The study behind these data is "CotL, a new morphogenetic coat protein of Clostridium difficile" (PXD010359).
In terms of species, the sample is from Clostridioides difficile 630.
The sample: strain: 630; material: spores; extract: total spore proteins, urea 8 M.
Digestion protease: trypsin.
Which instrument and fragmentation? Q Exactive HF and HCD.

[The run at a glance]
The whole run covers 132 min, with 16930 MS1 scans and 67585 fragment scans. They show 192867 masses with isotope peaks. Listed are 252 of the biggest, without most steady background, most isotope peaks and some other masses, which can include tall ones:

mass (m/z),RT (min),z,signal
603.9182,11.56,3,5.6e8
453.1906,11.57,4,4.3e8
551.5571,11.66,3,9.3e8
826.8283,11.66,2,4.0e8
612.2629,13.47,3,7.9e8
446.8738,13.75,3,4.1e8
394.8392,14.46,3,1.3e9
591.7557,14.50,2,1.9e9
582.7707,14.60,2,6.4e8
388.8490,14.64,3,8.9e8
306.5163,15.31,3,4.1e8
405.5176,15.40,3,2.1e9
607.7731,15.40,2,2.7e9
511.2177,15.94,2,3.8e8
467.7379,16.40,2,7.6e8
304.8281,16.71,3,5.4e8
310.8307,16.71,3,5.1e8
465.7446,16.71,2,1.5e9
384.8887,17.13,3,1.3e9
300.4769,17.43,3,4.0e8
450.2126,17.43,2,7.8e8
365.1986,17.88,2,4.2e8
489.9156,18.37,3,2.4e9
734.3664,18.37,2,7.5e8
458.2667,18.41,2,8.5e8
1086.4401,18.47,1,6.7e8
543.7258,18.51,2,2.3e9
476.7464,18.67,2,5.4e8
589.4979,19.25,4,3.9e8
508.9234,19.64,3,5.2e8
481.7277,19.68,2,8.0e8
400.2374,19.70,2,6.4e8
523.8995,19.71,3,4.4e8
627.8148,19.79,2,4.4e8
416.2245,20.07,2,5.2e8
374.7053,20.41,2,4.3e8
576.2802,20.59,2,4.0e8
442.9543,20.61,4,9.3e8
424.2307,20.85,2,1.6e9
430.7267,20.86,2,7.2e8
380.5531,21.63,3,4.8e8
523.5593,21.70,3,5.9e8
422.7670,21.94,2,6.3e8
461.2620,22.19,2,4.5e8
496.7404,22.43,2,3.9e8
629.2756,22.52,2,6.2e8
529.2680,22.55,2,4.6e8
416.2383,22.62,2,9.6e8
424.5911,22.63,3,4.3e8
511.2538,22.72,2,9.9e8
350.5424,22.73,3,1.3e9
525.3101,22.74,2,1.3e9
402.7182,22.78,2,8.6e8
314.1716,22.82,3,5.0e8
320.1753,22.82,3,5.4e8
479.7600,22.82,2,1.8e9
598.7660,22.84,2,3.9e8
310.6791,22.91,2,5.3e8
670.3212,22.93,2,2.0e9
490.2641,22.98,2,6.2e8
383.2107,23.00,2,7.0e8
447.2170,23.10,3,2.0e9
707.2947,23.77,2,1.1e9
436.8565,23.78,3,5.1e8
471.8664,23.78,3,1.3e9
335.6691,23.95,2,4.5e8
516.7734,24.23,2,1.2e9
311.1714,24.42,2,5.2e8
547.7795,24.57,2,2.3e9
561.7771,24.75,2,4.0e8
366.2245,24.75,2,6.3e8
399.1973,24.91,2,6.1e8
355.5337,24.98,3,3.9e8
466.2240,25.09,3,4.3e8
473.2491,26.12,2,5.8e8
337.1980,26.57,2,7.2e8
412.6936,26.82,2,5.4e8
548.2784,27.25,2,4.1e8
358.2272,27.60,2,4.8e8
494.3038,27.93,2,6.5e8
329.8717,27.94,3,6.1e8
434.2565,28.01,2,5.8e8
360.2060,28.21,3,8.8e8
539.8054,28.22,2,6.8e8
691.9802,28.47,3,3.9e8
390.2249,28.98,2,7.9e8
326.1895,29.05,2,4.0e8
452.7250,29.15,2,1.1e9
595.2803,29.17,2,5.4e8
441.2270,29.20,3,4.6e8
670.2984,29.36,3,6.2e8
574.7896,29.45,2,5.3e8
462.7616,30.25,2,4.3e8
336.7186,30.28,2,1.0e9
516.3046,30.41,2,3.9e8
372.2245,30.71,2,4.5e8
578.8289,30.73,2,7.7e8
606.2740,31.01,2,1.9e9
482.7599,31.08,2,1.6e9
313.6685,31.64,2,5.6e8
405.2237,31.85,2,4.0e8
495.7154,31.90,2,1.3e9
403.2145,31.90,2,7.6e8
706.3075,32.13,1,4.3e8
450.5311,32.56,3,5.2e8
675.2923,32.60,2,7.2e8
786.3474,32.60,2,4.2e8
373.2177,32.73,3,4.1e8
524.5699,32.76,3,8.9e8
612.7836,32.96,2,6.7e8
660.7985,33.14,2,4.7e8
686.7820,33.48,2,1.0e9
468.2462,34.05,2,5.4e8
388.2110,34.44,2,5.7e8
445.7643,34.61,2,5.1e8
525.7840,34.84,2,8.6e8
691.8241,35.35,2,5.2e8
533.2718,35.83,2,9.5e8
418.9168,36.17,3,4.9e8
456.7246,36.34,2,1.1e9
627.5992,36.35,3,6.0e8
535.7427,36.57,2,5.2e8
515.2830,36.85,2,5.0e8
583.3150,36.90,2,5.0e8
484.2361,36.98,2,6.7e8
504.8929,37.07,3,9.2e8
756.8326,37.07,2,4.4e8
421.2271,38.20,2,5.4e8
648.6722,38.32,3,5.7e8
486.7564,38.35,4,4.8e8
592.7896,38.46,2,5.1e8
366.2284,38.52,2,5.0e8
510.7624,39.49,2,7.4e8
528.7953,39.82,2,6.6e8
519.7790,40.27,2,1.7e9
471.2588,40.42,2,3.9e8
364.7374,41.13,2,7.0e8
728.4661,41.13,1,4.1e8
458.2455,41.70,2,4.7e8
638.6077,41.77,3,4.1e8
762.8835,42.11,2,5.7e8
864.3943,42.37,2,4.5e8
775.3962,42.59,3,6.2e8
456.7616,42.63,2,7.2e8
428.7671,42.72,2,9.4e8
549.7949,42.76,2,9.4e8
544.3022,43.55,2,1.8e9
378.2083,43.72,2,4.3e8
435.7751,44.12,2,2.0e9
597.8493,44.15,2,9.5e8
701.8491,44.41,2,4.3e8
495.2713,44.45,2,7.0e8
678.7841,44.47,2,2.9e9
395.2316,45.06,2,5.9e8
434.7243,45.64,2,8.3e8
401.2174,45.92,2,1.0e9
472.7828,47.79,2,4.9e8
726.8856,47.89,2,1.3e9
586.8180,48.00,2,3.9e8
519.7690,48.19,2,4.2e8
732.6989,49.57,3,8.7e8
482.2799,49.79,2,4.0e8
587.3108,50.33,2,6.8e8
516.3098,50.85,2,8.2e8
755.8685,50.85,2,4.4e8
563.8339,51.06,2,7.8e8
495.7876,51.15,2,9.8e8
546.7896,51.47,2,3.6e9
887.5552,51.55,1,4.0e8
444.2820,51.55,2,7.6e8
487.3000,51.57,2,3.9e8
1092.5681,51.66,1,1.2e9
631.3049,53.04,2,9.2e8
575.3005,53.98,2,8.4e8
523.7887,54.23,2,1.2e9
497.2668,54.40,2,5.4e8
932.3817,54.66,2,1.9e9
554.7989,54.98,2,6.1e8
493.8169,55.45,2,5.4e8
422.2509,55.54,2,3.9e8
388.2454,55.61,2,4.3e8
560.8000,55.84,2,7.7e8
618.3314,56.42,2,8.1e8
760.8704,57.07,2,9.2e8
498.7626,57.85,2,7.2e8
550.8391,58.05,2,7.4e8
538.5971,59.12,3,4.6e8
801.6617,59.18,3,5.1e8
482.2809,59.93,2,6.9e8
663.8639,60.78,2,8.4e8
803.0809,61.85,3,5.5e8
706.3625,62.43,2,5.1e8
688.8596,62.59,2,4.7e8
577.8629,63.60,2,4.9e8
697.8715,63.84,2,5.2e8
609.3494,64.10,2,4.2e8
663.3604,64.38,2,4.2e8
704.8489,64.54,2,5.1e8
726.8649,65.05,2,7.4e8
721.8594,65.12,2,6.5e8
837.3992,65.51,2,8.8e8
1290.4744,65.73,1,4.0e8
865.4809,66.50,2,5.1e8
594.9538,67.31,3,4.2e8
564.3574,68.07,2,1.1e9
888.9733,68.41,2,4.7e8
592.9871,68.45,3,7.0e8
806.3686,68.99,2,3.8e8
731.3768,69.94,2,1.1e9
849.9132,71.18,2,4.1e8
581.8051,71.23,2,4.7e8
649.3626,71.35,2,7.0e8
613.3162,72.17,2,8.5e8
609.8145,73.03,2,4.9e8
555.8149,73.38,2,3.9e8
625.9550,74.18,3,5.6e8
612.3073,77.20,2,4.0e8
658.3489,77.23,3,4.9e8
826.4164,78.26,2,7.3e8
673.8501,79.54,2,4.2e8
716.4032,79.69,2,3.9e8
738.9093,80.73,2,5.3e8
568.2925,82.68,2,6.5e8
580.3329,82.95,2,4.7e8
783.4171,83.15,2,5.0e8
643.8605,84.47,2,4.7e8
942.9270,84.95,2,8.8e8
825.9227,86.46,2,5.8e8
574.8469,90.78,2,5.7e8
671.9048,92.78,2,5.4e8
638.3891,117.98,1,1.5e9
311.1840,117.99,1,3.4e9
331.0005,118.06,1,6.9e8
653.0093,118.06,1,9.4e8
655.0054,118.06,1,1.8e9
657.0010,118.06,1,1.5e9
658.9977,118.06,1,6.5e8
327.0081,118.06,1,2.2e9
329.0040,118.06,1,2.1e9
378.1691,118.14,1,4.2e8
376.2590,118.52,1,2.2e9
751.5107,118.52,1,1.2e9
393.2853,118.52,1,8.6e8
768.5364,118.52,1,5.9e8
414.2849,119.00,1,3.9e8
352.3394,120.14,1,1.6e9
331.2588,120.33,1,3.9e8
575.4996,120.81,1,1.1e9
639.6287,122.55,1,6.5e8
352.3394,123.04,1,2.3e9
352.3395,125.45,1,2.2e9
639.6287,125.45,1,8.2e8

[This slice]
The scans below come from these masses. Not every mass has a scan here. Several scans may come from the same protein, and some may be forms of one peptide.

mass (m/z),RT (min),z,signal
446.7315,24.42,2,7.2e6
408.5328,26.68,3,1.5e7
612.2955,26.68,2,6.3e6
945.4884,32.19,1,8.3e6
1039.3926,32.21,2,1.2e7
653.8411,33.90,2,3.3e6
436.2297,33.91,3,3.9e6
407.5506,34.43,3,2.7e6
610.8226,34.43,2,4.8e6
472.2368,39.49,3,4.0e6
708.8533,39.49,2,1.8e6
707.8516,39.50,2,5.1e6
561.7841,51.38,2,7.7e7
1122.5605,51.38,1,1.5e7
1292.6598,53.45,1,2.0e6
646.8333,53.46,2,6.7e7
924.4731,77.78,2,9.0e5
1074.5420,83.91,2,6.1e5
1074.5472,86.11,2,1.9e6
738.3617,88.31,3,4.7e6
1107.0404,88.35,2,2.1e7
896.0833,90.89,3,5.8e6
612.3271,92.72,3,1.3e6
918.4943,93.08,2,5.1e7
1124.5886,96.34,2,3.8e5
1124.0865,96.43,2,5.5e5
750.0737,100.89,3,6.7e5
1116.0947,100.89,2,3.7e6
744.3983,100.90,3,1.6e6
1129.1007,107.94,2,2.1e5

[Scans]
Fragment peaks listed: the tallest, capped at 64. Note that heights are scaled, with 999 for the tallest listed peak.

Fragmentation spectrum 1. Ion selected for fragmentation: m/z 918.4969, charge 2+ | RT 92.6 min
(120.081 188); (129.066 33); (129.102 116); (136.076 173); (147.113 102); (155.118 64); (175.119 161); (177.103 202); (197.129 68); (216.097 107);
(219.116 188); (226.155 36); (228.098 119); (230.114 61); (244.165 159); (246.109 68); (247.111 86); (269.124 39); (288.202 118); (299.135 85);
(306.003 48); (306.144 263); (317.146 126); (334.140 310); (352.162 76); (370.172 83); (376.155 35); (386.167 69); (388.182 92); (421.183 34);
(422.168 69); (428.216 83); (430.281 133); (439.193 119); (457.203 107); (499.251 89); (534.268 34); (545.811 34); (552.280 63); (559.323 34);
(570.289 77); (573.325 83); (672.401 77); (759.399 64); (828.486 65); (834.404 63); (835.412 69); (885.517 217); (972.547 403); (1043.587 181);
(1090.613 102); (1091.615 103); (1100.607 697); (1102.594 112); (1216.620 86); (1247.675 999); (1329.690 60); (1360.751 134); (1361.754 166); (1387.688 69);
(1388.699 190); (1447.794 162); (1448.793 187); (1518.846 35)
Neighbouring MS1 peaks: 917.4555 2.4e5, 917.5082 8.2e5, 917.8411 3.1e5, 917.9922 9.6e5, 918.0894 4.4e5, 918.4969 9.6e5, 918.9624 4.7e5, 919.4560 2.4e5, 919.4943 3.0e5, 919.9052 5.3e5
Candidates:
* STGAASIFGASGGVLEAALR as its M+1 isotope: 0.90
From: Iron-only hydrogenase, catalytic subunit HymC-like (CD630_34070, Q180Q5)
Marked peaks: 175.119 y1 +R; 288.202 y2 +L; 430.281 y4 +AA; 559.323 y5 +E; 672.401 y6 +L; 828.486 y8 +GV; 885.517 y9 +G; 972.547 y10 +S; 1043.587 y11 +A; 1100.607 y12 +G; 1247.675 y13 +F; 1360.751 y14 +I; 1447.794 y15 +S; 1518.846 y16 +A; 246.109 b3 +STG; 317.146 b4 +A; 388.182 b5 +A; 228.098 b3-H2O; 299.135 b4-H2O; 370.172 b5-H2O; 457.203 b6-H2O; 570.289 b7-H2O; 1387.688 b16-H2O; 129.066 int. GA; 216.097 int. GAS; 230.114 int. TGA; 120.081 immonium F; 1361.754 y14 13C; 1388.699 b16-H2O 13C; 1448.793 y15 13C

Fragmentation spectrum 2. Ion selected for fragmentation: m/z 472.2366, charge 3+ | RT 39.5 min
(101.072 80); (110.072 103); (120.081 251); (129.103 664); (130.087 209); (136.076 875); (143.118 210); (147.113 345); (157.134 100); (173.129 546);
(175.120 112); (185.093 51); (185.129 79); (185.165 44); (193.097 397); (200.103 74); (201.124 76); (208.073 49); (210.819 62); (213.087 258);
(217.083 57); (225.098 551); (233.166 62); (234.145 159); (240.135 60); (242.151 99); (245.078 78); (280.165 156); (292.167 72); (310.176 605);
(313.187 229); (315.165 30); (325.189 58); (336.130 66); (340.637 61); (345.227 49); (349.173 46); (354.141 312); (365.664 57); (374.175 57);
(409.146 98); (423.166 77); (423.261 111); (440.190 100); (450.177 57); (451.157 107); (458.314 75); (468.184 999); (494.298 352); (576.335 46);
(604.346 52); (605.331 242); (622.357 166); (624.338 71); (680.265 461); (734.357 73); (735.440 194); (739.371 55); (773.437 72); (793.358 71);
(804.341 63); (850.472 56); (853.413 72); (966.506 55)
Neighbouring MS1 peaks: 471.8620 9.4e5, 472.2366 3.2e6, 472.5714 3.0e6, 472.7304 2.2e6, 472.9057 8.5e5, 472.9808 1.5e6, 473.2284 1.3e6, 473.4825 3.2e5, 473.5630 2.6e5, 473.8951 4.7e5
Candidates:
* SHENPDLQAIYK: 0.99
From: Iron-only hydrogenase, catalytic subunit HymC-like (CD630_34070, Q180Q5)
Marked peaks: 147.113 y1 +K; 310.176 y2 +Y; 423.261 y3 +I; 494.298 y4 +A; 622.357 y5 +Q; 735.440 y6 +L; 850.472 y7 +D; 225.098 b2 +SH; 354.141 b3 +E; 468.184 b4 +N; 680.265 b6 +PD; 340.637 b6^2; 129.103 y1-H2O; 130.087 y1-NH3; 292.167 y2-H2O; 605.331 y5-NH3; 336.130 b3-H2O; 450.177 b4-H2O; 451.157 b4-NH3; 440.190 a4; 157.134 int. AI-CO; 185.093 int. PD-CO; 185.129 int. AI; 200.103 int. QA; 213.087 int. PD; 242.151 int. LQ; 313.187 int. LQA; 101.072 immonium Q; 110.072 immonium H; 136.076 immonium Y

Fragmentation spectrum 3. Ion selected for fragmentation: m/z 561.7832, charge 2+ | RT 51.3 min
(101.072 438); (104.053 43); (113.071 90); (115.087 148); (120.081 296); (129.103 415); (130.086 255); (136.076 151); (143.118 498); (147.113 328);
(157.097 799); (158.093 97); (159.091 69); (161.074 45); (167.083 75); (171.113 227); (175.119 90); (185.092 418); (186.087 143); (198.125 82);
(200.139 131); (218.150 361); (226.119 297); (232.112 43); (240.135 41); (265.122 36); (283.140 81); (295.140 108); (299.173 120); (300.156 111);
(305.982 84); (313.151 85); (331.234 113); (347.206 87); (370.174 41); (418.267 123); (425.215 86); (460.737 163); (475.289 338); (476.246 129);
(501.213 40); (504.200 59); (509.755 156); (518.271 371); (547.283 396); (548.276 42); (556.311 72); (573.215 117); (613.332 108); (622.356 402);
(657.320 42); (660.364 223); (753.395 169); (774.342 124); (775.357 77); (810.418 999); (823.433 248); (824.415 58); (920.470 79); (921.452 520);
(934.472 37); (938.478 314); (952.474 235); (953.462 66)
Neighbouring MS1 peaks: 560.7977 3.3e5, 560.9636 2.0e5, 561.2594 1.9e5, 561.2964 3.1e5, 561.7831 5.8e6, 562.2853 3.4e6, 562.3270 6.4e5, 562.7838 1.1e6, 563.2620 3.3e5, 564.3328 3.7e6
Candidates:
* SPQGMFGSIAK: 0.99
From: Iron-only hydrogenase, catalytic subunit HymC-like (CD630_34070, Q180Q5)
Marked peaks: 147.113 y1 +K; 218.150 y2 +A; 331.234 y3 +I; 418.267 y4 +S; 475.289 y5 +G; 622.356 y6 +F; 753.395 y7 +M; 810.418 y8 +G; 938.478 y9 +Q; 518.271 y10^2 +P; 185.092 b2 +SP; 313.151 b3 +Q; 370.174 b4 +G; 501.213 b5 +M; 129.103 y1-H2O; 130.086 y1-NH3; 200.139 y2-H2O; 920.470 y9-H2O; 921.452 y9-NH3; 460.737 y9-H2O^2; 509.755 y10-NH3^2; 167.083 b2-H2O; 295.140 b3-H2O; 157.097 a2; 158.093 int. QG-CO; 186.087 int. QG; 198.125 int. PQ-CO; 226.119 int. PQ; 283.140 int. PQG; 101.072 immonium Q; 104.053 immonium M; 120.081 immonium F

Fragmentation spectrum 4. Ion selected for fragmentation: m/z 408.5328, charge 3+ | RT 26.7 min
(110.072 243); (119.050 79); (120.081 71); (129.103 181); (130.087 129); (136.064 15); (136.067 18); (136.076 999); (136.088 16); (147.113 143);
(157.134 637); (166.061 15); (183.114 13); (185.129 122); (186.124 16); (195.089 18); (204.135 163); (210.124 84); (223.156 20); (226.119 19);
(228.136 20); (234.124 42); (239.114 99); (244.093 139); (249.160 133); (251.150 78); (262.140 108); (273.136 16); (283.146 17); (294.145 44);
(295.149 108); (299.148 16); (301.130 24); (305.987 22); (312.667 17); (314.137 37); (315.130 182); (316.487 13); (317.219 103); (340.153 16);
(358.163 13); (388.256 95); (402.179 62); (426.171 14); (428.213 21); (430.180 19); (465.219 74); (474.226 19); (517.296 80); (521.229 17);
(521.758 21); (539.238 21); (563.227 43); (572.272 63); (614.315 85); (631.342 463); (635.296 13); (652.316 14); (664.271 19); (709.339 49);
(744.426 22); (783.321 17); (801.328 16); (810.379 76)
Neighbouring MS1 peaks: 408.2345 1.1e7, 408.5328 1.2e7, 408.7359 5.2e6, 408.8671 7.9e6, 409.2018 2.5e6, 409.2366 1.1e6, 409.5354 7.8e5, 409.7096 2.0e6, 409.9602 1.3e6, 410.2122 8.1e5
Candidates:
* YLHTHYFDK: 0.99
From: Iron-only hydrogenase, catalytic subunit HymC-like (CD630_34070, Q180Q5)
Marked peaks: 147.113 y1 +K; 262.140 y2 +D; 572.272 y4 +YF; 709.339 y5 +H; 810.379 y6 +T; 474.226 y7^2 +H; 316.487 y7^3; 652.316 b5; 539.238 b8^2 +YFD; 129.103 y1-H2O; 130.087 y1-NH3; 465.219 y7-H2O^2; 521.758 y8-H2O^2; 249.160 a2; 402.179 int. THY; 563.227 int. HYFD; 110.072 immonium H; 120.081 immonium F; 136.076 immonium Y
Likely co-fragmented peptide: ALNEALGK/2 at m/z 408.23, with 185.129 b2; 204.135 y2; 317.219 y3; 388.256 y4; 428.213 b4; 517.296 y5; 631.342 y6; 744.426 y7

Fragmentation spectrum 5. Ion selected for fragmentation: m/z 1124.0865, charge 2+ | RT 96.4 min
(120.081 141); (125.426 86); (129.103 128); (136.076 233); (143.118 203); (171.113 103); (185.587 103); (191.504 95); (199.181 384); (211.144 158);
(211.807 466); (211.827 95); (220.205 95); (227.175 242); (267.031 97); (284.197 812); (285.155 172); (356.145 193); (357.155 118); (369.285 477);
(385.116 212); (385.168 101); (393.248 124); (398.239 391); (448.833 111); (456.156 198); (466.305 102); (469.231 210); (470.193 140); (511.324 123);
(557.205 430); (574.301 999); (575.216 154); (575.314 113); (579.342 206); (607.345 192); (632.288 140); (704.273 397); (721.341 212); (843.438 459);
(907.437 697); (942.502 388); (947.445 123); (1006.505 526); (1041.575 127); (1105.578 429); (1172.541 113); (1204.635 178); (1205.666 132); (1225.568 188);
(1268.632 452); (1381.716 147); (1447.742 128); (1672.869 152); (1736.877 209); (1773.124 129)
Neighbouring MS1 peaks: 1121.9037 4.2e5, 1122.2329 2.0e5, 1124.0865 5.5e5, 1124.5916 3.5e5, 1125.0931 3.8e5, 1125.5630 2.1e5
Candidates:
* ILGINPEELYVVSVM(+15.99)PC(+57.02)VAK: 0.99
From: Iron-only hydrogenase, catalytic subunit HymC-like (CD630_34070, Q180Q5)
Marked peaks: 574.301 y5; 721.341 y6 +M(+15.99); 907.437 y8 +SV; 1006.505 y9 +V; 1105.578 y10 +V; 1268.632 y11 +Y; 1381.716 y12 +L; 1736.877 y15 +PEE; 227.175 b2 +IL; 284.197 b3 +G; 511.324 b5 +IN; 129.103 y1-H2O; 843.438 y8-CH4SO; 942.502 y9-CH4SO; 1041.575 y10-CH4SO; 1204.635 y11-CH4SO; 1672.869 y15-CH4SO; 199.181 a2; 143.118 int. LG-CO; 171.113 int. LG; 285.155 int. GIN; 356.145 int. PEE; 398.239 int. LGIN; 469.231 int. PEEL; 632.288 int. PEELY; 136.076 immonium Y

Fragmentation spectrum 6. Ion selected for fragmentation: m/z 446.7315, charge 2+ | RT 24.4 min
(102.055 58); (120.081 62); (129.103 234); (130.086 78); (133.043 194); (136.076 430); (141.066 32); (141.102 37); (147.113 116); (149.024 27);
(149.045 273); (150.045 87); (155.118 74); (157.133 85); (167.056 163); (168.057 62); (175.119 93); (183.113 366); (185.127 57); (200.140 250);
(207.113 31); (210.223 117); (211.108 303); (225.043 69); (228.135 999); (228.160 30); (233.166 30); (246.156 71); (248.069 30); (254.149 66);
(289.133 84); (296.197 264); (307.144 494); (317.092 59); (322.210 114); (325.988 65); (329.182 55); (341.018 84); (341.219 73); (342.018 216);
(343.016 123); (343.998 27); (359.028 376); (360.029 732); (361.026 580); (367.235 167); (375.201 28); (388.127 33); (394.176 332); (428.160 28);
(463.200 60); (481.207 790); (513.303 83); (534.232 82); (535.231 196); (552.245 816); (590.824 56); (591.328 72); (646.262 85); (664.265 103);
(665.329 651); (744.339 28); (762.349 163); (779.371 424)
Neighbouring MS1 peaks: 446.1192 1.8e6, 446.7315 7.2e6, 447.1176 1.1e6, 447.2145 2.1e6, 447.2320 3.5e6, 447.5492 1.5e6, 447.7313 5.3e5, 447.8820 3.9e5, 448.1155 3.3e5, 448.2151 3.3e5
Candidates:
* LNLASSC(+57.02)K: 0.99
From: Iron-only hydrogenase, catalytic subunit HymC-like (CD630_34070, Q180Q5)
Marked peaks: 147.113 y1 +K; 307.144 y2 +C(+57.02); 394.176 y3 +S; 481.207 y4 +S; 552.245 y5 +A; 665.329 y6 +L; 779.371 y7 +N; 228.135 b2 +LN; 341.219 b3 +L; 129.103 y1-H2O; 130.086 y1-NH3; 289.133 y2-H2O; 463.200 y4-H2O; 534.232 y5-H2O; 762.349 y7-NH3; 211.108 b2-NH3; 200.140 a2; 157.133 int. LA-CO; 185.127 int. LA; 248.069 int. SC(+57.02); 133.043 immonium C(cam)
Likely co-fragmented peptide: KEALAYEC(+57.02)EAR/3 at m/z 447.21, with 175.119 y1; 246.156 y2; 329.182 b3; 375.201 y3; 513.303 b5; 535.231 y4

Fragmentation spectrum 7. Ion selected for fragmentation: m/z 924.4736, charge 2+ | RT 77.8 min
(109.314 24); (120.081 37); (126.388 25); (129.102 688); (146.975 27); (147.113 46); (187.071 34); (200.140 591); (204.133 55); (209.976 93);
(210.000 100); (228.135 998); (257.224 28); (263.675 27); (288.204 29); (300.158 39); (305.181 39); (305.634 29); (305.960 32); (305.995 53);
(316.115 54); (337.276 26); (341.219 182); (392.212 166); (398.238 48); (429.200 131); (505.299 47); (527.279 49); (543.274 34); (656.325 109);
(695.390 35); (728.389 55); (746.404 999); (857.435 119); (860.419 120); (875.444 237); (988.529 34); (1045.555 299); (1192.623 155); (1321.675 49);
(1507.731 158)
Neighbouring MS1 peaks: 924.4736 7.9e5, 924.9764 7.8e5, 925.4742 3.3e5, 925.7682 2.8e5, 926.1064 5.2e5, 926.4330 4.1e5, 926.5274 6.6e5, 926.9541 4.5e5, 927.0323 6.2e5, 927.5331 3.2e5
Candidates:
* (+57.02)-VAIGEEFGLEPGSISTGK: 0.75
* something unlisted: 0.25
From: Iron-only hydrogenase, catalytic subunit HymC-like (CD630_34070, Q180Q5), if the peptide is right
Marked peaks: 147.113 y1 +K; 204.133 y2 +G; 305.181 y3 +T; 392.212 y4 +S; 505.299 y5 +I; 746.404 y8 +PGS; 875.444 y9 +E; 988.529 y10 +L; 1045.555 y11 +G; 1192.623 y12 +F; 1321.675 y13 +E; 1507.731 y15 +GE; 228.135 b2 +(+57.02)-VA; 341.219 b3 +I; 398.238 b4 +G; 527.279 b5 +E; 656.325 b6 +E; 860.419 b8 +FG; 728.389 y8-H2O; 857.435 y9-H2O; 129.102 a1; 200.140 a2; 187.071 int. GE; 300.158 int. IGE; 316.115 int. GEE; 429.200 int. IGEE; 543.274 int. PGSIST; 120.081 immonium F

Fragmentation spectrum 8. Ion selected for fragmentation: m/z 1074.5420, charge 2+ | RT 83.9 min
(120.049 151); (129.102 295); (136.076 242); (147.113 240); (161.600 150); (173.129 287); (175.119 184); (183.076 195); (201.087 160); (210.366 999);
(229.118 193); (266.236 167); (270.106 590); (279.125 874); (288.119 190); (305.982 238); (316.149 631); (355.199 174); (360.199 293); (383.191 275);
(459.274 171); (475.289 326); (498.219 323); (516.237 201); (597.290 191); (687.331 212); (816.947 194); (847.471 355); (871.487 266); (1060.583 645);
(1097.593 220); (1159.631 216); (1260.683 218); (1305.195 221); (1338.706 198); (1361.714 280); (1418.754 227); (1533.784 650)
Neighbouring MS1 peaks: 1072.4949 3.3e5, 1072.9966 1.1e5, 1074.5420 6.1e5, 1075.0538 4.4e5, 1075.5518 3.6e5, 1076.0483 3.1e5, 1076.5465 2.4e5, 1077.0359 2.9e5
Candidates:
* EASIDVDGTTVNVC(+57.02)IVNTLK: 0.99
From: Iron-only hydrogenase, catalytic subunit HymC-like (CD630_34070, Q180Q5)
Marked peaks: 147.113 y1 +K; 475.289 y4 +NTL; 847.471 y7 +C(+57.02)IV; 1060.583 y9 +NV; 1159.631 y10 +V; 1260.683 y11 +T; 1418.754 y13 +GT; 1533.784 y14 +D; 816.947 y15^2 +V; 201.087 b2 +EA; 288.119 b3 +S; 516.237 b5 +ID; 129.102 y1-H2O; 183.076 b2-H2O; 270.106 b3-H2O; 383.191 b4-H2O; 498.219 b5-H2O; 597.290 b6-H2O; 229.118 int. ID; 316.149 int. SID

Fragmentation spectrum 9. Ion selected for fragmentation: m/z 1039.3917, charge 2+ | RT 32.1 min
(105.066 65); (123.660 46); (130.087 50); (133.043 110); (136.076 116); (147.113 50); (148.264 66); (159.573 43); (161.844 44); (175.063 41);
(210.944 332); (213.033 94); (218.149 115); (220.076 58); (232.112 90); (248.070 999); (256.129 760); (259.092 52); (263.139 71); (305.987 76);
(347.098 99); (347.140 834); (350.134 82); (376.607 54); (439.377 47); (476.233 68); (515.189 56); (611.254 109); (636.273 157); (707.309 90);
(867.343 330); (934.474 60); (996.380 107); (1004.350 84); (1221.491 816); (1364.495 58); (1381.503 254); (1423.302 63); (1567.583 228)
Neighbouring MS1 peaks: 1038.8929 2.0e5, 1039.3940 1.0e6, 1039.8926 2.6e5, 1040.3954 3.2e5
Candidates:
* SC(+57.02)VYGEC(+57.02)PQEC(+57.02)AC(+57.02)EEAK as its M+1 isotope: 0.99
From: Iron-only hydrogenase, catalytic subunit HymC-like (CD630_34070, Q180Q5)
Marked peaks: 147.113 y1 +K; 218.149 y2 +A; 476.233 y4 +EE; 636.273 y5 +C(+57.02); 707.309 y6 +A; 867.343 y7 +C(+57.02); 996.380 y8 +E; 1221.491 y10 +PQ; 611.254 y10^2; 1381.503 y11 +C(+57.02); 1567.583 y13 +GE; 248.070 b2 +SC(+57.02); 347.140 b3 +V; 130.087 y1-NH3; 1364.495 y11-NH3; 220.076 a2; 259.092 int. EE; 263.139 int. VY; 350.134 int. YGE; 133.043 immonium C(cam); 136.076 immonium Y

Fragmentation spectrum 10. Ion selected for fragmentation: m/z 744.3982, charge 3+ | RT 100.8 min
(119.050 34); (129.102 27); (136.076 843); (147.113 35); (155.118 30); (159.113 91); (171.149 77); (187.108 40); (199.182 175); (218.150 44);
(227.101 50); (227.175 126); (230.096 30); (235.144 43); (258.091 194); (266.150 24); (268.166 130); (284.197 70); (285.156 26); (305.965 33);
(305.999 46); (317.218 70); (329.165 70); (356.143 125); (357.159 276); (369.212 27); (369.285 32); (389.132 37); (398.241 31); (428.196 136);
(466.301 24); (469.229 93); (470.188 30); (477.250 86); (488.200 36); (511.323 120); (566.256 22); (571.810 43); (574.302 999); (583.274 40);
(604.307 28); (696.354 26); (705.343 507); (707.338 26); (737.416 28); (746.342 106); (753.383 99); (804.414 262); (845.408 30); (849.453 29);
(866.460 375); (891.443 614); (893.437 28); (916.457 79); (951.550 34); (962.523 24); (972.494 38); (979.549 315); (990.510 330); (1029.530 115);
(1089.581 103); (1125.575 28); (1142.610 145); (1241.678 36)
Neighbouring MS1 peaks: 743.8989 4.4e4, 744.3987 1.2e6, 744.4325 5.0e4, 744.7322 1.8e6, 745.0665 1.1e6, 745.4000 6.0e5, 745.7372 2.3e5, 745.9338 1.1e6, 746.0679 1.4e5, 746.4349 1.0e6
Against scan 5, the neutral mass is about 15.99 Da lighter. Recurring here: scan 5's b2, b3, b5 and y5. Shifted by that mass: that scan's y6 to 705.343, y8 to 891.443, y9 to 990.510, y10 to 1089.581.
Candidates:
* ILGINPEELYVVSVMPC(+57.02)VAK: 0.99
From: Iron-only hydrogenase, catalytic subunit HymC-like (CD630_34070, Q180Q5)
Marked peaks: 147.113 y1 +K; 218.150 y2 +A; 317.218 y3 +V; 159.113 y3^2; 477.250 y4 +C(+57.02); 574.302 y5 +P; 705.343 y6 +M; 804.414 y7 +V; 891.443 y8 +S; 990.510 y9 +V; 1089.581 y10 +V; 227.175 b2 +IL; 284.197 b3 +G; 511.323 b5 +IN; 737.416 b7 +PE; 866.460 b8 +E; 979.549 b9 +L; 1142.610 b10 +Y; 1241.678 b11 +V; 129.102 y1-H2O; 972.494 y9-H2O; 962.523 b9-NH3; 1125.575 b10-NH3; 199.182 a2; 951.550 a9; 187.108 int. VS; 227.101 int. PE; 230.096 int. PC(+57.02)-CO; 258.091 int. PC(+57.02); 285.156 int. GIN; 356.143 int. PEE; 357.159 int. PC(+57.02)V; 389.132 int. MPC(+57.02); 398.241 int. LGIN; 428.196 int. PC(+57.02)VA; 469.229 int. PEEL; 470.188 int. NPEE; 488.200 int. VMPC(+57.02); 136.076 immonium Y

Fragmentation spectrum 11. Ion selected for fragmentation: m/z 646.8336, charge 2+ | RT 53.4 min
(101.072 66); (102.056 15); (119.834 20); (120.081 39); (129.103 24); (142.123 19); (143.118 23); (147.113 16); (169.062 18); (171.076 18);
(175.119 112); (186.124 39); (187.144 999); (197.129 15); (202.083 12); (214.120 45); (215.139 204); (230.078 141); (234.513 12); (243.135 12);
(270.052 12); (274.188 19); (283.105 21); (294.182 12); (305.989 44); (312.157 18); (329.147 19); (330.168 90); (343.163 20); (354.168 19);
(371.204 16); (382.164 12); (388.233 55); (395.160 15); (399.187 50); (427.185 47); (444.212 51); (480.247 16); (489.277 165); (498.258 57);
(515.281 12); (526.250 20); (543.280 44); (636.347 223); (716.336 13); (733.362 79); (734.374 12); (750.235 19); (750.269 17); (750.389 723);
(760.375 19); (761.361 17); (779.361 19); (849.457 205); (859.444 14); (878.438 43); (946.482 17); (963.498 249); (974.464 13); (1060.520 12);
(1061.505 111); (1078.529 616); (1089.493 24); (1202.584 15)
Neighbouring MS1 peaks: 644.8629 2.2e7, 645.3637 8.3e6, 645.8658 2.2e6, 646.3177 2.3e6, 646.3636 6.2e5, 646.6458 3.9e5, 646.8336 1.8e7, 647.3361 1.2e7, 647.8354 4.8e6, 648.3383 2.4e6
Candidates:
* TLDNVNFTNVR: 0.99
From: Iron-only hydrogenase, catalytic subunit HymC-like (CD630_34070, Q180Q5)
Marked peaks: 175.119 y1 +R; 274.188 y2 +V; 388.233 y3 +N; 489.277 y4 +T; 636.347 y5 +F; 750.389 y6 +N; 849.457 y7 +V; 963.498 y8 +N; 1078.529 y9 +D; 215.139 b2 +TL; 330.168 b3 +D; 444.212 b4 +N; 543.280 b5 +V; 371.204 y3-NH3; 733.362 y6-NH3; 946.482 y8-NH3; 1060.520 y9-H2O; 1061.505 y9-NH3; 197.129 b2-H2O; 312.157 b3-H2O; 427.185 b4-NH3; 526.250 b5-NH3; 187.144 a2; 515.281 a5; 186.124 int. NV-CO; 202.083 int. DN-CO; 214.120 int. NV; 230.078 int. DN; 329.147 int. DNV; 343.163 int. LDN; 120.081 immonium F

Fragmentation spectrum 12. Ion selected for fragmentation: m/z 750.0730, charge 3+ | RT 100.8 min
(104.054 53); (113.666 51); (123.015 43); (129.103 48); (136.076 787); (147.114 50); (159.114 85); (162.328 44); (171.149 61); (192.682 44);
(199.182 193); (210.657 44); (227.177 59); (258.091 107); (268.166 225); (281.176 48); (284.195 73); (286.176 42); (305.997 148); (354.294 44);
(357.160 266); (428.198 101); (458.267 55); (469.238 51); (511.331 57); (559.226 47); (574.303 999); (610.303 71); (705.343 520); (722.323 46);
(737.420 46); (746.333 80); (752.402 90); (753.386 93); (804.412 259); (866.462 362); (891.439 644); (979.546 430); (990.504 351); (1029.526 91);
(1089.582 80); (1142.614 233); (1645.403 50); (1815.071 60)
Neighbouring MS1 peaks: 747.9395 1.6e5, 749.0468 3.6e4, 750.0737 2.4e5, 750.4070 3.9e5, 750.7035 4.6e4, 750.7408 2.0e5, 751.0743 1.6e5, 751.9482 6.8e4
Candidates:
* ILGINP(+15.99)EELYVVSVMPC(+57.02)VAK as its M+1 isotope: 0.90
From: Iron-only hydrogenase, catalytic subunit HymC-like (CD630_34070, Q180Q5)
Marked peaks: 147.114 y1 +K; 159.114 y3^2 +VA; 574.303 y5 +PC(+57.02); 705.343 y6 +M; 804.412 y7 +V; 891.439 y8 +S; 990.504 y9 +V; 1089.582 y10 +V; 227.177 b2 +IL; 284.195 b3 +G; 511.331 b5 +IN; 129.103 y1-H2O; 199.182 a2; 258.091 int. PC(+57.02); 268.166 int. VVS-H2O; 286.176 int. VVS; 357.160 int. PC(+57.02)V; 428.198 int. PC(+57.02)VA; 104.054 immonium M; 136.076 immonium Y

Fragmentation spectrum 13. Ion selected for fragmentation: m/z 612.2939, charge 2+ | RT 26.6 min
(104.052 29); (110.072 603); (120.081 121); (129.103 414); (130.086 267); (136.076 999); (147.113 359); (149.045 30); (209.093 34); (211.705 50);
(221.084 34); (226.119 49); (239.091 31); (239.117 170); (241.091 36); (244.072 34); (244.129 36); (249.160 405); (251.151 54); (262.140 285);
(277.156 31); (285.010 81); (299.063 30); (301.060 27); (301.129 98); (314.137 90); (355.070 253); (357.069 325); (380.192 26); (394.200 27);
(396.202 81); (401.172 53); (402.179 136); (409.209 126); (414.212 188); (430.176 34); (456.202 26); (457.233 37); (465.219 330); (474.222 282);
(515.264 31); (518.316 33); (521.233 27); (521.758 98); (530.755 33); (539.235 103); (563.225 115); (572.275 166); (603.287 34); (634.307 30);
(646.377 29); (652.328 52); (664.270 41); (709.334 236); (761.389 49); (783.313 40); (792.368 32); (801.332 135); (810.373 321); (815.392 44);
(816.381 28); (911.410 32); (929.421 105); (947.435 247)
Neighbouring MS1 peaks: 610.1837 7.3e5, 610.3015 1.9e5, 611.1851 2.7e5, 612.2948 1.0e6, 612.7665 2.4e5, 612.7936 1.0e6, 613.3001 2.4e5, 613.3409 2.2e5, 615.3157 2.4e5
The same neutral mass as scan 4, in a different charge state and at about the same time. The peaks in common include scan 4's b5, b8^2, y1, y2, y4, y5, y6 and y7^2.
Candidates:
* YLHTHYFDK: 0.99
From: Iron-only hydrogenase, catalytic subunit HymC-like (CD630_34070, Q180Q5)
Marked peaks: 147.113 y1 +K; 262.140 y2 +D; 409.209 y3 +F; 572.275 y4 +Y; 709.334 y5 +H; 810.373 y6 +T; 947.435 y7 +H; 474.222 y7^2; 530.755 y8^2 +L; 277.156 b2 +YL; 414.212 b3 +H; 515.264 b4 +T; 652.328 b5 +H; 815.392 b6 +Y; 539.235 b8^2 +FD; 129.103 y1-H2O; 130.086 y1-NH3; 244.129 y2-H2O; 792.368 y6-H2O; 929.421 y7-H2O; 465.219 y7-H2O^2; 521.758 y8-H2O^2; 396.202 b3-H2O; 634.307 b5-H2O; 249.160 a2; 603.287 precursor-H2O^2; 251.151 int. LH; 301.129 int. HY; 402.179 int. THY; 563.225 int. HYFD; 110.072 immonium H; 120.081 immonium F; 136.076 immonium Y

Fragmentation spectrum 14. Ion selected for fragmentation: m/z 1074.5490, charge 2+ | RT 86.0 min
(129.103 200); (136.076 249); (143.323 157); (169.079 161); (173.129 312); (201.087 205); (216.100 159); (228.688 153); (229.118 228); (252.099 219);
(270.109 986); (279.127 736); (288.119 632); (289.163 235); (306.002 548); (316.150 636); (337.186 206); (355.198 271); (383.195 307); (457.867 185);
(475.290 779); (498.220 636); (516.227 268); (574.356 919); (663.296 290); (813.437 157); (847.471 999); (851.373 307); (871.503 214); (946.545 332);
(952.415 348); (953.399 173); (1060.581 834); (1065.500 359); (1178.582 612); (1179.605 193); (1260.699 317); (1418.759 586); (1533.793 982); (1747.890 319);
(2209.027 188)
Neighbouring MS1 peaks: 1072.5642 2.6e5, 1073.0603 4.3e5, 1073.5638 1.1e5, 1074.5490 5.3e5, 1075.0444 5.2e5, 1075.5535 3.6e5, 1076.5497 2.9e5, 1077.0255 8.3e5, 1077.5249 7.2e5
Same precursor as scan 8, but 2 min later. The peaks in common include that scan's b3, b5, y4, y7, y9, y11, y13 and y14.
Candidates:
* EASIDVDGTTVNVC(+57.02)IVNTLK: 0.99
From: Iron-only hydrogenase, catalytic subunit HymC-like (CD630_34070, Q180Q5)
Marked peaks: 475.290 y4; 574.356 y5 +V; 847.471 y7 +C(+57.02)I; 946.545 y8 +V; 1060.581 y9 +N; 1260.699 y11 +TV; 1418.759 y13 +GT; 1533.793 y14 +D; 1747.890 y16 +DV; 201.087 b2 +EA; 288.119 b3 +S; 516.227 b5 +ID; 129.103 y1-H2O; 270.109 b3-H2O; 383.195 b4-H2O; 498.220 b5-H2O; 216.100 int. NT; 229.118 int. ID; 316.150 int. SID

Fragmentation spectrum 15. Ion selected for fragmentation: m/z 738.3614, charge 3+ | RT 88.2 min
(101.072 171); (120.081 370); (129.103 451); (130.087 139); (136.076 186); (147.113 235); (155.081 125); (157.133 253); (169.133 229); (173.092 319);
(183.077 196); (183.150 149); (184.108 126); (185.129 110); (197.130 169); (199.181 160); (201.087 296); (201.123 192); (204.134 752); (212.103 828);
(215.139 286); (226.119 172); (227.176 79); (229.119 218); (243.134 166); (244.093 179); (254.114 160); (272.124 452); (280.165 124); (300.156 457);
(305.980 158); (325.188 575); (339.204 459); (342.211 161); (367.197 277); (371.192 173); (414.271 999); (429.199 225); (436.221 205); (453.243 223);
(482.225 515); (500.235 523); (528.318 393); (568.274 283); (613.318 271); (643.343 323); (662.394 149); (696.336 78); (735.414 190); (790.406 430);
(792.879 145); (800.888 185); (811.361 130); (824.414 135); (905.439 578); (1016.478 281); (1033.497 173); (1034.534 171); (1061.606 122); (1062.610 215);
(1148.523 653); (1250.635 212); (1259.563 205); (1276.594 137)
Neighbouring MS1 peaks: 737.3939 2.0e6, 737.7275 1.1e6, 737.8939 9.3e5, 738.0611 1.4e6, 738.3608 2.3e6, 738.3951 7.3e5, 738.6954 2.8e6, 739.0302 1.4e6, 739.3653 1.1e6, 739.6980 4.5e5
Candidates:
* EAAIDLPNLQDQDFDNPLGK: 0.99
From: Iron-only hydrogenase, catalytic subunit HymC-like (CD630_34070, Q180Q5)
Marked peaks: 147.113 y1 +K; 204.134 y2 +G; 414.271 y4 +PL; 528.318 y5 +N; 643.343 y6 +D; 790.406 y7 +F; 905.439 y8 +D; 1033.497 y9 +Q; 1148.523 y10 +D; 1276.594 y11 +Q; 800.888 y14^2 +PNL; 201.087 b2 +EA; 272.124 b3 +A; 500.235 b5 +ID; 613.318 b6 +L; 824.414 b8 +PN; 129.103 y1-H2O; 130.087 y1-NH3; 1016.478 y9-NH3; 1259.563 y11-NH3; 183.077 b2-H2O; 254.114 b3-H2O; 367.197 b4-H2O; 482.225 b5-H2O; 173.092 a2; 157.133 int. AI-CO; 184.108 int. PN-CO; 185.129 int. AI; 201.123 int. ID-CO; 212.103 int. PN; 229.119 int. ID; 244.093 int. QD; 300.156 int. AID; 325.188 int. LPN; 371.192 int. AAID; 453.243 int. PNLQ; 568.274 int. PNLQD; 696.336 int. PNLQDQ; 101.072 immonium Q; 120.081 immonium F

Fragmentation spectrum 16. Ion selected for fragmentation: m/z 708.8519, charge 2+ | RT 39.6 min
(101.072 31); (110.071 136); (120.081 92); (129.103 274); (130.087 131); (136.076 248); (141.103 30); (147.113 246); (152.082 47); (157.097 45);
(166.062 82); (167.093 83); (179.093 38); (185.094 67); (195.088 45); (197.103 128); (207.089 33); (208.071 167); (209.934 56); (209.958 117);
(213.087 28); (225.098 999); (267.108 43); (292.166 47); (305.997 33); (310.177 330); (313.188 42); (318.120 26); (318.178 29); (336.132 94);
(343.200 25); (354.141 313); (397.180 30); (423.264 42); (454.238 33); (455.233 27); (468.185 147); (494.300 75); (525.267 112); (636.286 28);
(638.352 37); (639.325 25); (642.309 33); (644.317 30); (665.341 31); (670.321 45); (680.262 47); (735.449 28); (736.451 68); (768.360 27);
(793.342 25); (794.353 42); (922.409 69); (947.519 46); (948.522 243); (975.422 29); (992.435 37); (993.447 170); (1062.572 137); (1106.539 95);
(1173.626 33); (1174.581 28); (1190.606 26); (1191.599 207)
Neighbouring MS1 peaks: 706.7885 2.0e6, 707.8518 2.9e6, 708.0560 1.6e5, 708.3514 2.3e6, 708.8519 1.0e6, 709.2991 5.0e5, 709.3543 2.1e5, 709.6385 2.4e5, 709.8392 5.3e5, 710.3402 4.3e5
Candidates:
* SHENPDLQAIYK as its M+2 isotope: 0.99
From: Iron-only hydrogenase, catalytic subunit HymC-like (CD630_34070, Q180Q5)
Marked peaks: 147.113 y1 +K; 310.177 y2 +Y; 423.264 y3 +I; 494.300 y4 +A; 735.449 y6 +LQ; 947.519 y8 +PD; 1190.606 y10 +EN; 225.098 b2 +SH; 354.141 b3 +E; 468.185 b4 +N; 680.262 b6 +PD; 793.342 b7 +L; 397.180 b7^2; 992.435 b9 +QA; 129.103 y1-H2O; 130.087 y1-NH3; 292.166 y2-H2O; 207.089 b2-H2O; 336.132 b3-H2O; 975.422 b9-NH3; 197.103 a2; 185.094 int. PD-CO; 213.087 int. PD; 267.108 int. HE; 313.188 int. LQA; 525.267 int. PDLQA; 638.352 int. PDLQAI; 101.072 immonium Q; 110.071 immonium H; 136.076 immonium Y; 736.451 y6 13C; 794.353 b7 13C; 948.522 y8 13C; 993.447 b9 13C

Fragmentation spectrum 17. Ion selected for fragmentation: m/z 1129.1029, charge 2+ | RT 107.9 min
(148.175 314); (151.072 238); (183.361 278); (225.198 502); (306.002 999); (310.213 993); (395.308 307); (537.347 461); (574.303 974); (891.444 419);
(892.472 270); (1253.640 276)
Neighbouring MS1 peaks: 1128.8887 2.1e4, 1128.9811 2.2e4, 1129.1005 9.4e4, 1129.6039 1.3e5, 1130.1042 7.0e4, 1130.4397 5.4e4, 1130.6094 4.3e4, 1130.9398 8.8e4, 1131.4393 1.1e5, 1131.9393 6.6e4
Candidates:
* (+26.02)-ILGINPEELYVVSVMPC(+57.02)VAK: 0.40
* something unlisted: 0.60
From: Iron-only hydrogenase, catalytic subunit HymC-like (CD630_34070, Q180Q5), if the peptide is right
Marked peaks: 574.303 y5; 891.444 y8 +SVM; 310.213 b3 +(+26.02)-ILG; 892.472 b8; 225.198 a2

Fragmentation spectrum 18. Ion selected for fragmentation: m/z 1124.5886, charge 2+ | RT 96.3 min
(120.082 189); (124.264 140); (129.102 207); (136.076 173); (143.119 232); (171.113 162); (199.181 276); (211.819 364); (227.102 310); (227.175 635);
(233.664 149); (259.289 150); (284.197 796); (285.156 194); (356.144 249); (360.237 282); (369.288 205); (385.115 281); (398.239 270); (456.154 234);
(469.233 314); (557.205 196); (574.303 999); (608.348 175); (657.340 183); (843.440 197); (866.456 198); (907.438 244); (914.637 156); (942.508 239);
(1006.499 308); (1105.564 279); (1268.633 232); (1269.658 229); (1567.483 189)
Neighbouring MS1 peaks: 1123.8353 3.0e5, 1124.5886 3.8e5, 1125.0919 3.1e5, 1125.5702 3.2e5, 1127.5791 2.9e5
Candidates:
* ILGINPEELYVVSVM(+15.99)PC(+57.02)VAK as its M+1 isotope: 0.80
* ILGIN(+0.98)PEELYVVSVM(+15.99)PC(+57.02)VAK: 0.05
The 1 Da shift has two readings: isotope or deamidation.
From: Iron-only hydrogenase, catalytic subunit HymC-like (CD630_34070, Q180Q5)
Marked peaks (top candidate): 574.303 y5; 907.438 y8 +SVM(+15.99); 1006.499 y9 +V; 1105.564 y10 +V; 1268.633 y11 +Y; 227.175 b2 +IL; 284.197 b3 +G; 866.456 b8; 129.102 y1-H2O; 657.340 y6-CH4SO; 843.440 y8-CH4SO; 942.508 y9-CH4SO; 199.181 a2; 143.119 int. LG-CO; 171.113 int. LG; 227.102 int. PE; 285.156 int. GIN; 356.144 int. PEE; 398.239 int. LGIN; 136.076 immonium Y

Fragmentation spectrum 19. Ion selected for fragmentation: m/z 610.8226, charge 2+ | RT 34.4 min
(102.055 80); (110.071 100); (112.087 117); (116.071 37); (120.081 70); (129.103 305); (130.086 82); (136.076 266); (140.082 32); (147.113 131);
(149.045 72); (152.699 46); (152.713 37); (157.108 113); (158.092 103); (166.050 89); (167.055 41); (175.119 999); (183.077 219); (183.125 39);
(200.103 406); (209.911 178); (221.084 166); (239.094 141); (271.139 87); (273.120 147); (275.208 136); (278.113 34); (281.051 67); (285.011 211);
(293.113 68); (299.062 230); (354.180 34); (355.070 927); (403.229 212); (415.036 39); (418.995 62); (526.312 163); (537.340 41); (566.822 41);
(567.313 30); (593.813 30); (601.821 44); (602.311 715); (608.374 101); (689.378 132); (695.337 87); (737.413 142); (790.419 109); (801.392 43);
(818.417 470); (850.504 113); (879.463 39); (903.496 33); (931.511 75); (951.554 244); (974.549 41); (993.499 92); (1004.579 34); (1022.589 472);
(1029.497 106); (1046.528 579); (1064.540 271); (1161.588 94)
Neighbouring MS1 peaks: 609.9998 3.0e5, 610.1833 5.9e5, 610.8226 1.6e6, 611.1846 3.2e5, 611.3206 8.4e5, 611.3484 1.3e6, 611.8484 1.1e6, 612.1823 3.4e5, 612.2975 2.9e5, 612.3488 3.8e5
Candidates:
* RANALYEIDR: 0.99
From: Iron-only hydrogenase, catalytic subunit HymC-like (CD630_34070, Q180Q5)
Marked peaks: 175.119 y1 +R; 403.229 y3 +ID; 695.337 y5 +YE; 879.463 y7 +AL; 993.499 y8 +N; 1064.540 y9 +A; 526.312 b5; 689.378 b6 +Y; 818.417 b7 +E; 931.511 b8 +I; 1046.528 b9 +D; 157.108 y1-H2O; 158.092 y1-NH3; 273.120 y2-NH3; 790.419 y6-H2O; 801.392 b7-NH3; 1029.497 b9-NH3; 601.821 precursor-H2O^2; 602.311 precursor-NH3^2; 293.113 int. YE; 102.055 immonium E; 112.087 immonium R-NH3; 136.076 immonium Y
Likely co-fragmented peptide: AQATLEAYVKK/2 at m/z 611.35, with 147.113 y1; 200.103 b2; 271.139 b3; 275.208 y2; 537.340 y4; 608.374 y5; 850.504 y7; 951.554 y8; 1022.589 y9

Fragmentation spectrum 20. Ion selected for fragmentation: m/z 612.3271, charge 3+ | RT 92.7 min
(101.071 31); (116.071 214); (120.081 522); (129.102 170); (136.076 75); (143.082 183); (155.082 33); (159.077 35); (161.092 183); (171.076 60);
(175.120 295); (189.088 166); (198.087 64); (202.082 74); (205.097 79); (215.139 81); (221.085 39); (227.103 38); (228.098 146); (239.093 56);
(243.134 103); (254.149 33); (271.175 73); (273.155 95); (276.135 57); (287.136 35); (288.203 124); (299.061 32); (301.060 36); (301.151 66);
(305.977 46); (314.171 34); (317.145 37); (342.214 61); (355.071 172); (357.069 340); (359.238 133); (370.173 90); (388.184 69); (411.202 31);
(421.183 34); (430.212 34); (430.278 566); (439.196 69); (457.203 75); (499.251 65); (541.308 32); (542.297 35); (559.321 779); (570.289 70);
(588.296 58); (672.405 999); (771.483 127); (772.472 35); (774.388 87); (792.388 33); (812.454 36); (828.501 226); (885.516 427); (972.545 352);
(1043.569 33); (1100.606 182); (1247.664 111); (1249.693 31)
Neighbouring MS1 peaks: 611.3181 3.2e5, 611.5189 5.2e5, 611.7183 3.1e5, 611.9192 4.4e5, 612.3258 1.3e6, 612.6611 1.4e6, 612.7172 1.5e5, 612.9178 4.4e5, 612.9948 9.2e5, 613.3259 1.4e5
Candidates:
* STGAASIFGASGGVLEAALR: 0.99
From: Iron-only hydrogenase, catalytic subunit HymC-like (CD630_34070, Q180Q5)
Marked peaks: 175.120 y1 +R; 288.203 y2 +L; 359.238 y3 +A; 430.278 y4 +A; 559.321 y5 +E; 672.405 y6 +L; 771.483 y7 +V; 828.501 y8 +G; 885.516 y9 +G; 972.545 y10 +S; 1043.569 y11 +A; 1100.606 y12 +G; 1247.664 y13 +F; 189.088 b2 +ST; 317.145 b4 +GA; 388.184 b5 +A; 588.296 b7 +SI; 792.388 b9 +FG; 271.175 y2-NH3; 342.214 y3-NH3; 541.308 y5-H2O; 542.297 y5-NH3; 171.076 b2-H2O; 228.098 b3-H2O; 370.173 b5-H2O; 457.203 b6-H2O; 570.289 b7-H2O; 774.388 b9-H2O; 161.092 a2; 143.082 int. AA; 159.077 int. TG; 202.082 int. SGG; 205.097 int. FG; 215.139 int. LE-CO; 243.134 int. LE; 276.135 int. FGA; 287.136 int. GAAS; 301.151 int. TGAA; 314.171 int. LEA; 120.081 immonium F

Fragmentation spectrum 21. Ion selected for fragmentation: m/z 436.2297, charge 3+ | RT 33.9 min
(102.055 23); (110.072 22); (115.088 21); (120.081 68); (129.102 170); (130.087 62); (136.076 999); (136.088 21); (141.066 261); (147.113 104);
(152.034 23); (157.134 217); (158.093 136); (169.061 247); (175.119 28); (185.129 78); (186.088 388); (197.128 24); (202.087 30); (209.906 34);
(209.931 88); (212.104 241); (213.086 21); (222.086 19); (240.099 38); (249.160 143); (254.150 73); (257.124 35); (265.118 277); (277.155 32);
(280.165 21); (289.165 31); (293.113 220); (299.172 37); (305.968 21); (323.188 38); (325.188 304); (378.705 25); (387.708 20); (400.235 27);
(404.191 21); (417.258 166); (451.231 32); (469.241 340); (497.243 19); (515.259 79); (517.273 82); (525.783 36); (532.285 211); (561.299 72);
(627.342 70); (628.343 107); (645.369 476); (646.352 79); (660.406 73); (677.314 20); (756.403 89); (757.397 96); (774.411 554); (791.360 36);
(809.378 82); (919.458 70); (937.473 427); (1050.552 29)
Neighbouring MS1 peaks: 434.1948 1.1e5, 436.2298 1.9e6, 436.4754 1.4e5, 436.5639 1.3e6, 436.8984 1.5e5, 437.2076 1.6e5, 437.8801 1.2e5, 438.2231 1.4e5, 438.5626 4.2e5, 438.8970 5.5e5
Candidates:
* ANALYEIDRNK: 0.99
From: Iron-only hydrogenase, catalytic subunit HymC-like (CD630_34070, Q180Q5)
Marked peaks: 147.113 y1 +K; 417.258 y3 +RN; 532.285 y4 +D; 645.369 y5 +I; 323.188 y5^2; 774.411 y6 +E; 387.708 y6^2; 937.473 y7 +Y; 469.241 y7^2; 1050.552 y8 +L; 525.783 y8^2; 561.299 y9^2 +A; 186.088 b2 +AN; 257.124 b3 +A; 129.102 y1-H2O; 130.087 y1-NH3; 400.235 y3-NH3; 628.343 y5-NH3; 756.403 y6-H2O; 378.705 y6-H2O^2; 919.458 y7-H2O; 517.273 y8-NH3^2; 169.061 b2-NH3; 240.099 b3-NH3; 515.259 b5-H2O; 158.093 a2; 157.134 int. AL-CO; 185.129 int. AL; 249.160 int. LY-CO; 265.118 int. YE-CO; 277.155 int. LY; 293.113 int. YE; 299.172 int. NAL; 102.055 immonium E; 136.076 immonium Y

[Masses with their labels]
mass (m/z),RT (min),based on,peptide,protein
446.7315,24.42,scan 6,LNLASSC(+57.02)K,"Iron-only hydrogenase, catalytic subunit HymC-like (Q180Q5)"
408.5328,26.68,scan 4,YLHTHYFDK,"Iron-only hydrogenase, catalytic subunit HymC-like (Q180Q5)"
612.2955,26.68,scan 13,YLHTHYFDK,"Iron-only hydrogenase, catalytic subunit HymC-like (Q180Q5)"
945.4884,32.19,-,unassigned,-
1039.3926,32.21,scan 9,SC(+57.02)VYGEC(+57.02)PQEC(+57.02)AC(+57.02)EEAK as its M+1 isotope,"Iron-only hydrogenase, catalytic subunit HymC-like (Q180Q5)"
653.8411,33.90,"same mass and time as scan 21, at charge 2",ANALYEIDRNK,"Iron-only hydrogenase, catalytic subunit HymC-like (Q180Q5)"
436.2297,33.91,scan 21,ANALYEIDRNK,"Iron-only hydrogenase, catalytic subunit HymC-like (Q180Q5)"
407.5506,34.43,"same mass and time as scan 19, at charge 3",RANALYEIDR,"Iron-only hydrogenase, catalytic subunit HymC-like (Q180Q5)"
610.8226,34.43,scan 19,RANALYEIDR,"Iron-only hydrogenase, catalytic subunit HymC-like (Q180Q5)"
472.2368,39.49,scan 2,SHENPDLQAIYK,"Iron-only hydrogenase, catalytic subunit HymC-like (Q180Q5)"
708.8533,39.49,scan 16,SHENPDLQAIYK as its M+2 isotope,"Iron-only hydrogenase, catalytic subunit HymC-like (Q180Q5)"
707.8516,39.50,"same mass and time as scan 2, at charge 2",SHENPDLQAIYK,"Iron-only hydrogenase, catalytic subunit HymC-like (Q180Q5)"
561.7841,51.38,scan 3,SPQGMFGSIAK,"Iron-only hydrogenase, catalytic subunit HymC-like (Q180Q5)"
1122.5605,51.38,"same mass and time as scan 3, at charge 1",SPQGMFGSIAK,"Iron-only hydrogenase, catalytic subunit HymC-like (Q180Q5)"
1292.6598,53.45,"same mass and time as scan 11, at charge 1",TLDNVNFTNVR,"Iron-only hydrogenase, catalytic subunit HymC-like (Q180Q5)"
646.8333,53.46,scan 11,TLDNVNFTNVR,"Iron-only hydrogenase, catalytic subunit HymC-like (Q180Q5)"
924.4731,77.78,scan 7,(+57.02)-VAIGEEFGLEPGSISTGK (uncertain),"Iron-only hydrogenase, catalytic subunit HymC-like (Q180Q5), if the peptide is right"
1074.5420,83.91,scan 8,EASIDVDGTTVNVC(+57.02)IVNTLK,"Iron-only hydrogenase, catalytic subunit HymC-like (Q180Q5)"
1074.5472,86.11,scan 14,EASIDVDGTTVNVC(+57.02)IVNTLK,"Iron-only hydrogenase, catalytic subunit HymC-like (Q180Q5)"
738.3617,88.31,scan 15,EAAIDLPNLQDQDFDNPLGK,"Iron-only hydrogenase, catalytic subunit HymC-like (Q180Q5)"
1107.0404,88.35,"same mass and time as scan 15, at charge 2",EAAIDLPNLQDQDFDNPLGK,"Iron-only hydrogenase, catalytic subunit HymC-like (Q180Q5)"
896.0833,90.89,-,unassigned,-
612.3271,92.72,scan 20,STGAASIFGASGGVLEAALR,"Iron-only hydrogenase, catalytic subunit HymC-like (Q180Q5)"
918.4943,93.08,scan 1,STGAASIFGASGGVLEAALR as its M+1 isotope,"Iron-only hydrogenase, catalytic subunit HymC-like (Q180Q5)"
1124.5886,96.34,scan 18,ILGINPEELYVVSVM(+15.99)PC(+57.02)VAK as its M+1 isotope (uncertain),"Iron-only hydrogenase, catalytic subunit HymC-like (Q180Q5)"
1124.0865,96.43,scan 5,ILGINPEELYVVSVM(+15.99)PC(+57.02)VAK,"Iron-only hydrogenase, catalytic subunit HymC-like (Q180Q5)"
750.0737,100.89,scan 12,ILGINP(+15.99)EELYVVSVMPC(+57.02)VAK as its M+1 isotope,"Iron-only hydrogenase, catalytic subunit HymC-like (Q180Q5)"
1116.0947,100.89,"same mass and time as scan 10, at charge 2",ILGINPEELYVVSVMPC(+57.02)VAK,"Iron-only hydrogenase, catalytic subunit HymC-like (Q180Q5)"
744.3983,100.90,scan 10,ILGINPEELYVVSVMPC(+57.02)VAK,"Iron-only hydrogenase, catalytic subunit HymC-like (Q180Q5)"
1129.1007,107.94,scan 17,(+26.02)-ILGINPEELYVVSVMPC(+57.02)VAK (only a guess),"Iron-only hydrogenase, catalytic subunit HymC-like (Q180Q5), if the peptide is right"

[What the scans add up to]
- Scans 1, 2, 3, 4, 5, 6, 8, 9, 10, 11, 12, 13, 14, 15, 16, 18, 19, 20 and 21: 12 peptides of Iron-only hydrogenase, catalytic subunit HymC-like (CD630_34070, Q180Q5). These scans cover residues 319-337, 344-363, 395-434, 444-454, 461-480, 527-538, 543-554 and 568-593 of its 593 residues. Scans 7 and 17 may belong here too.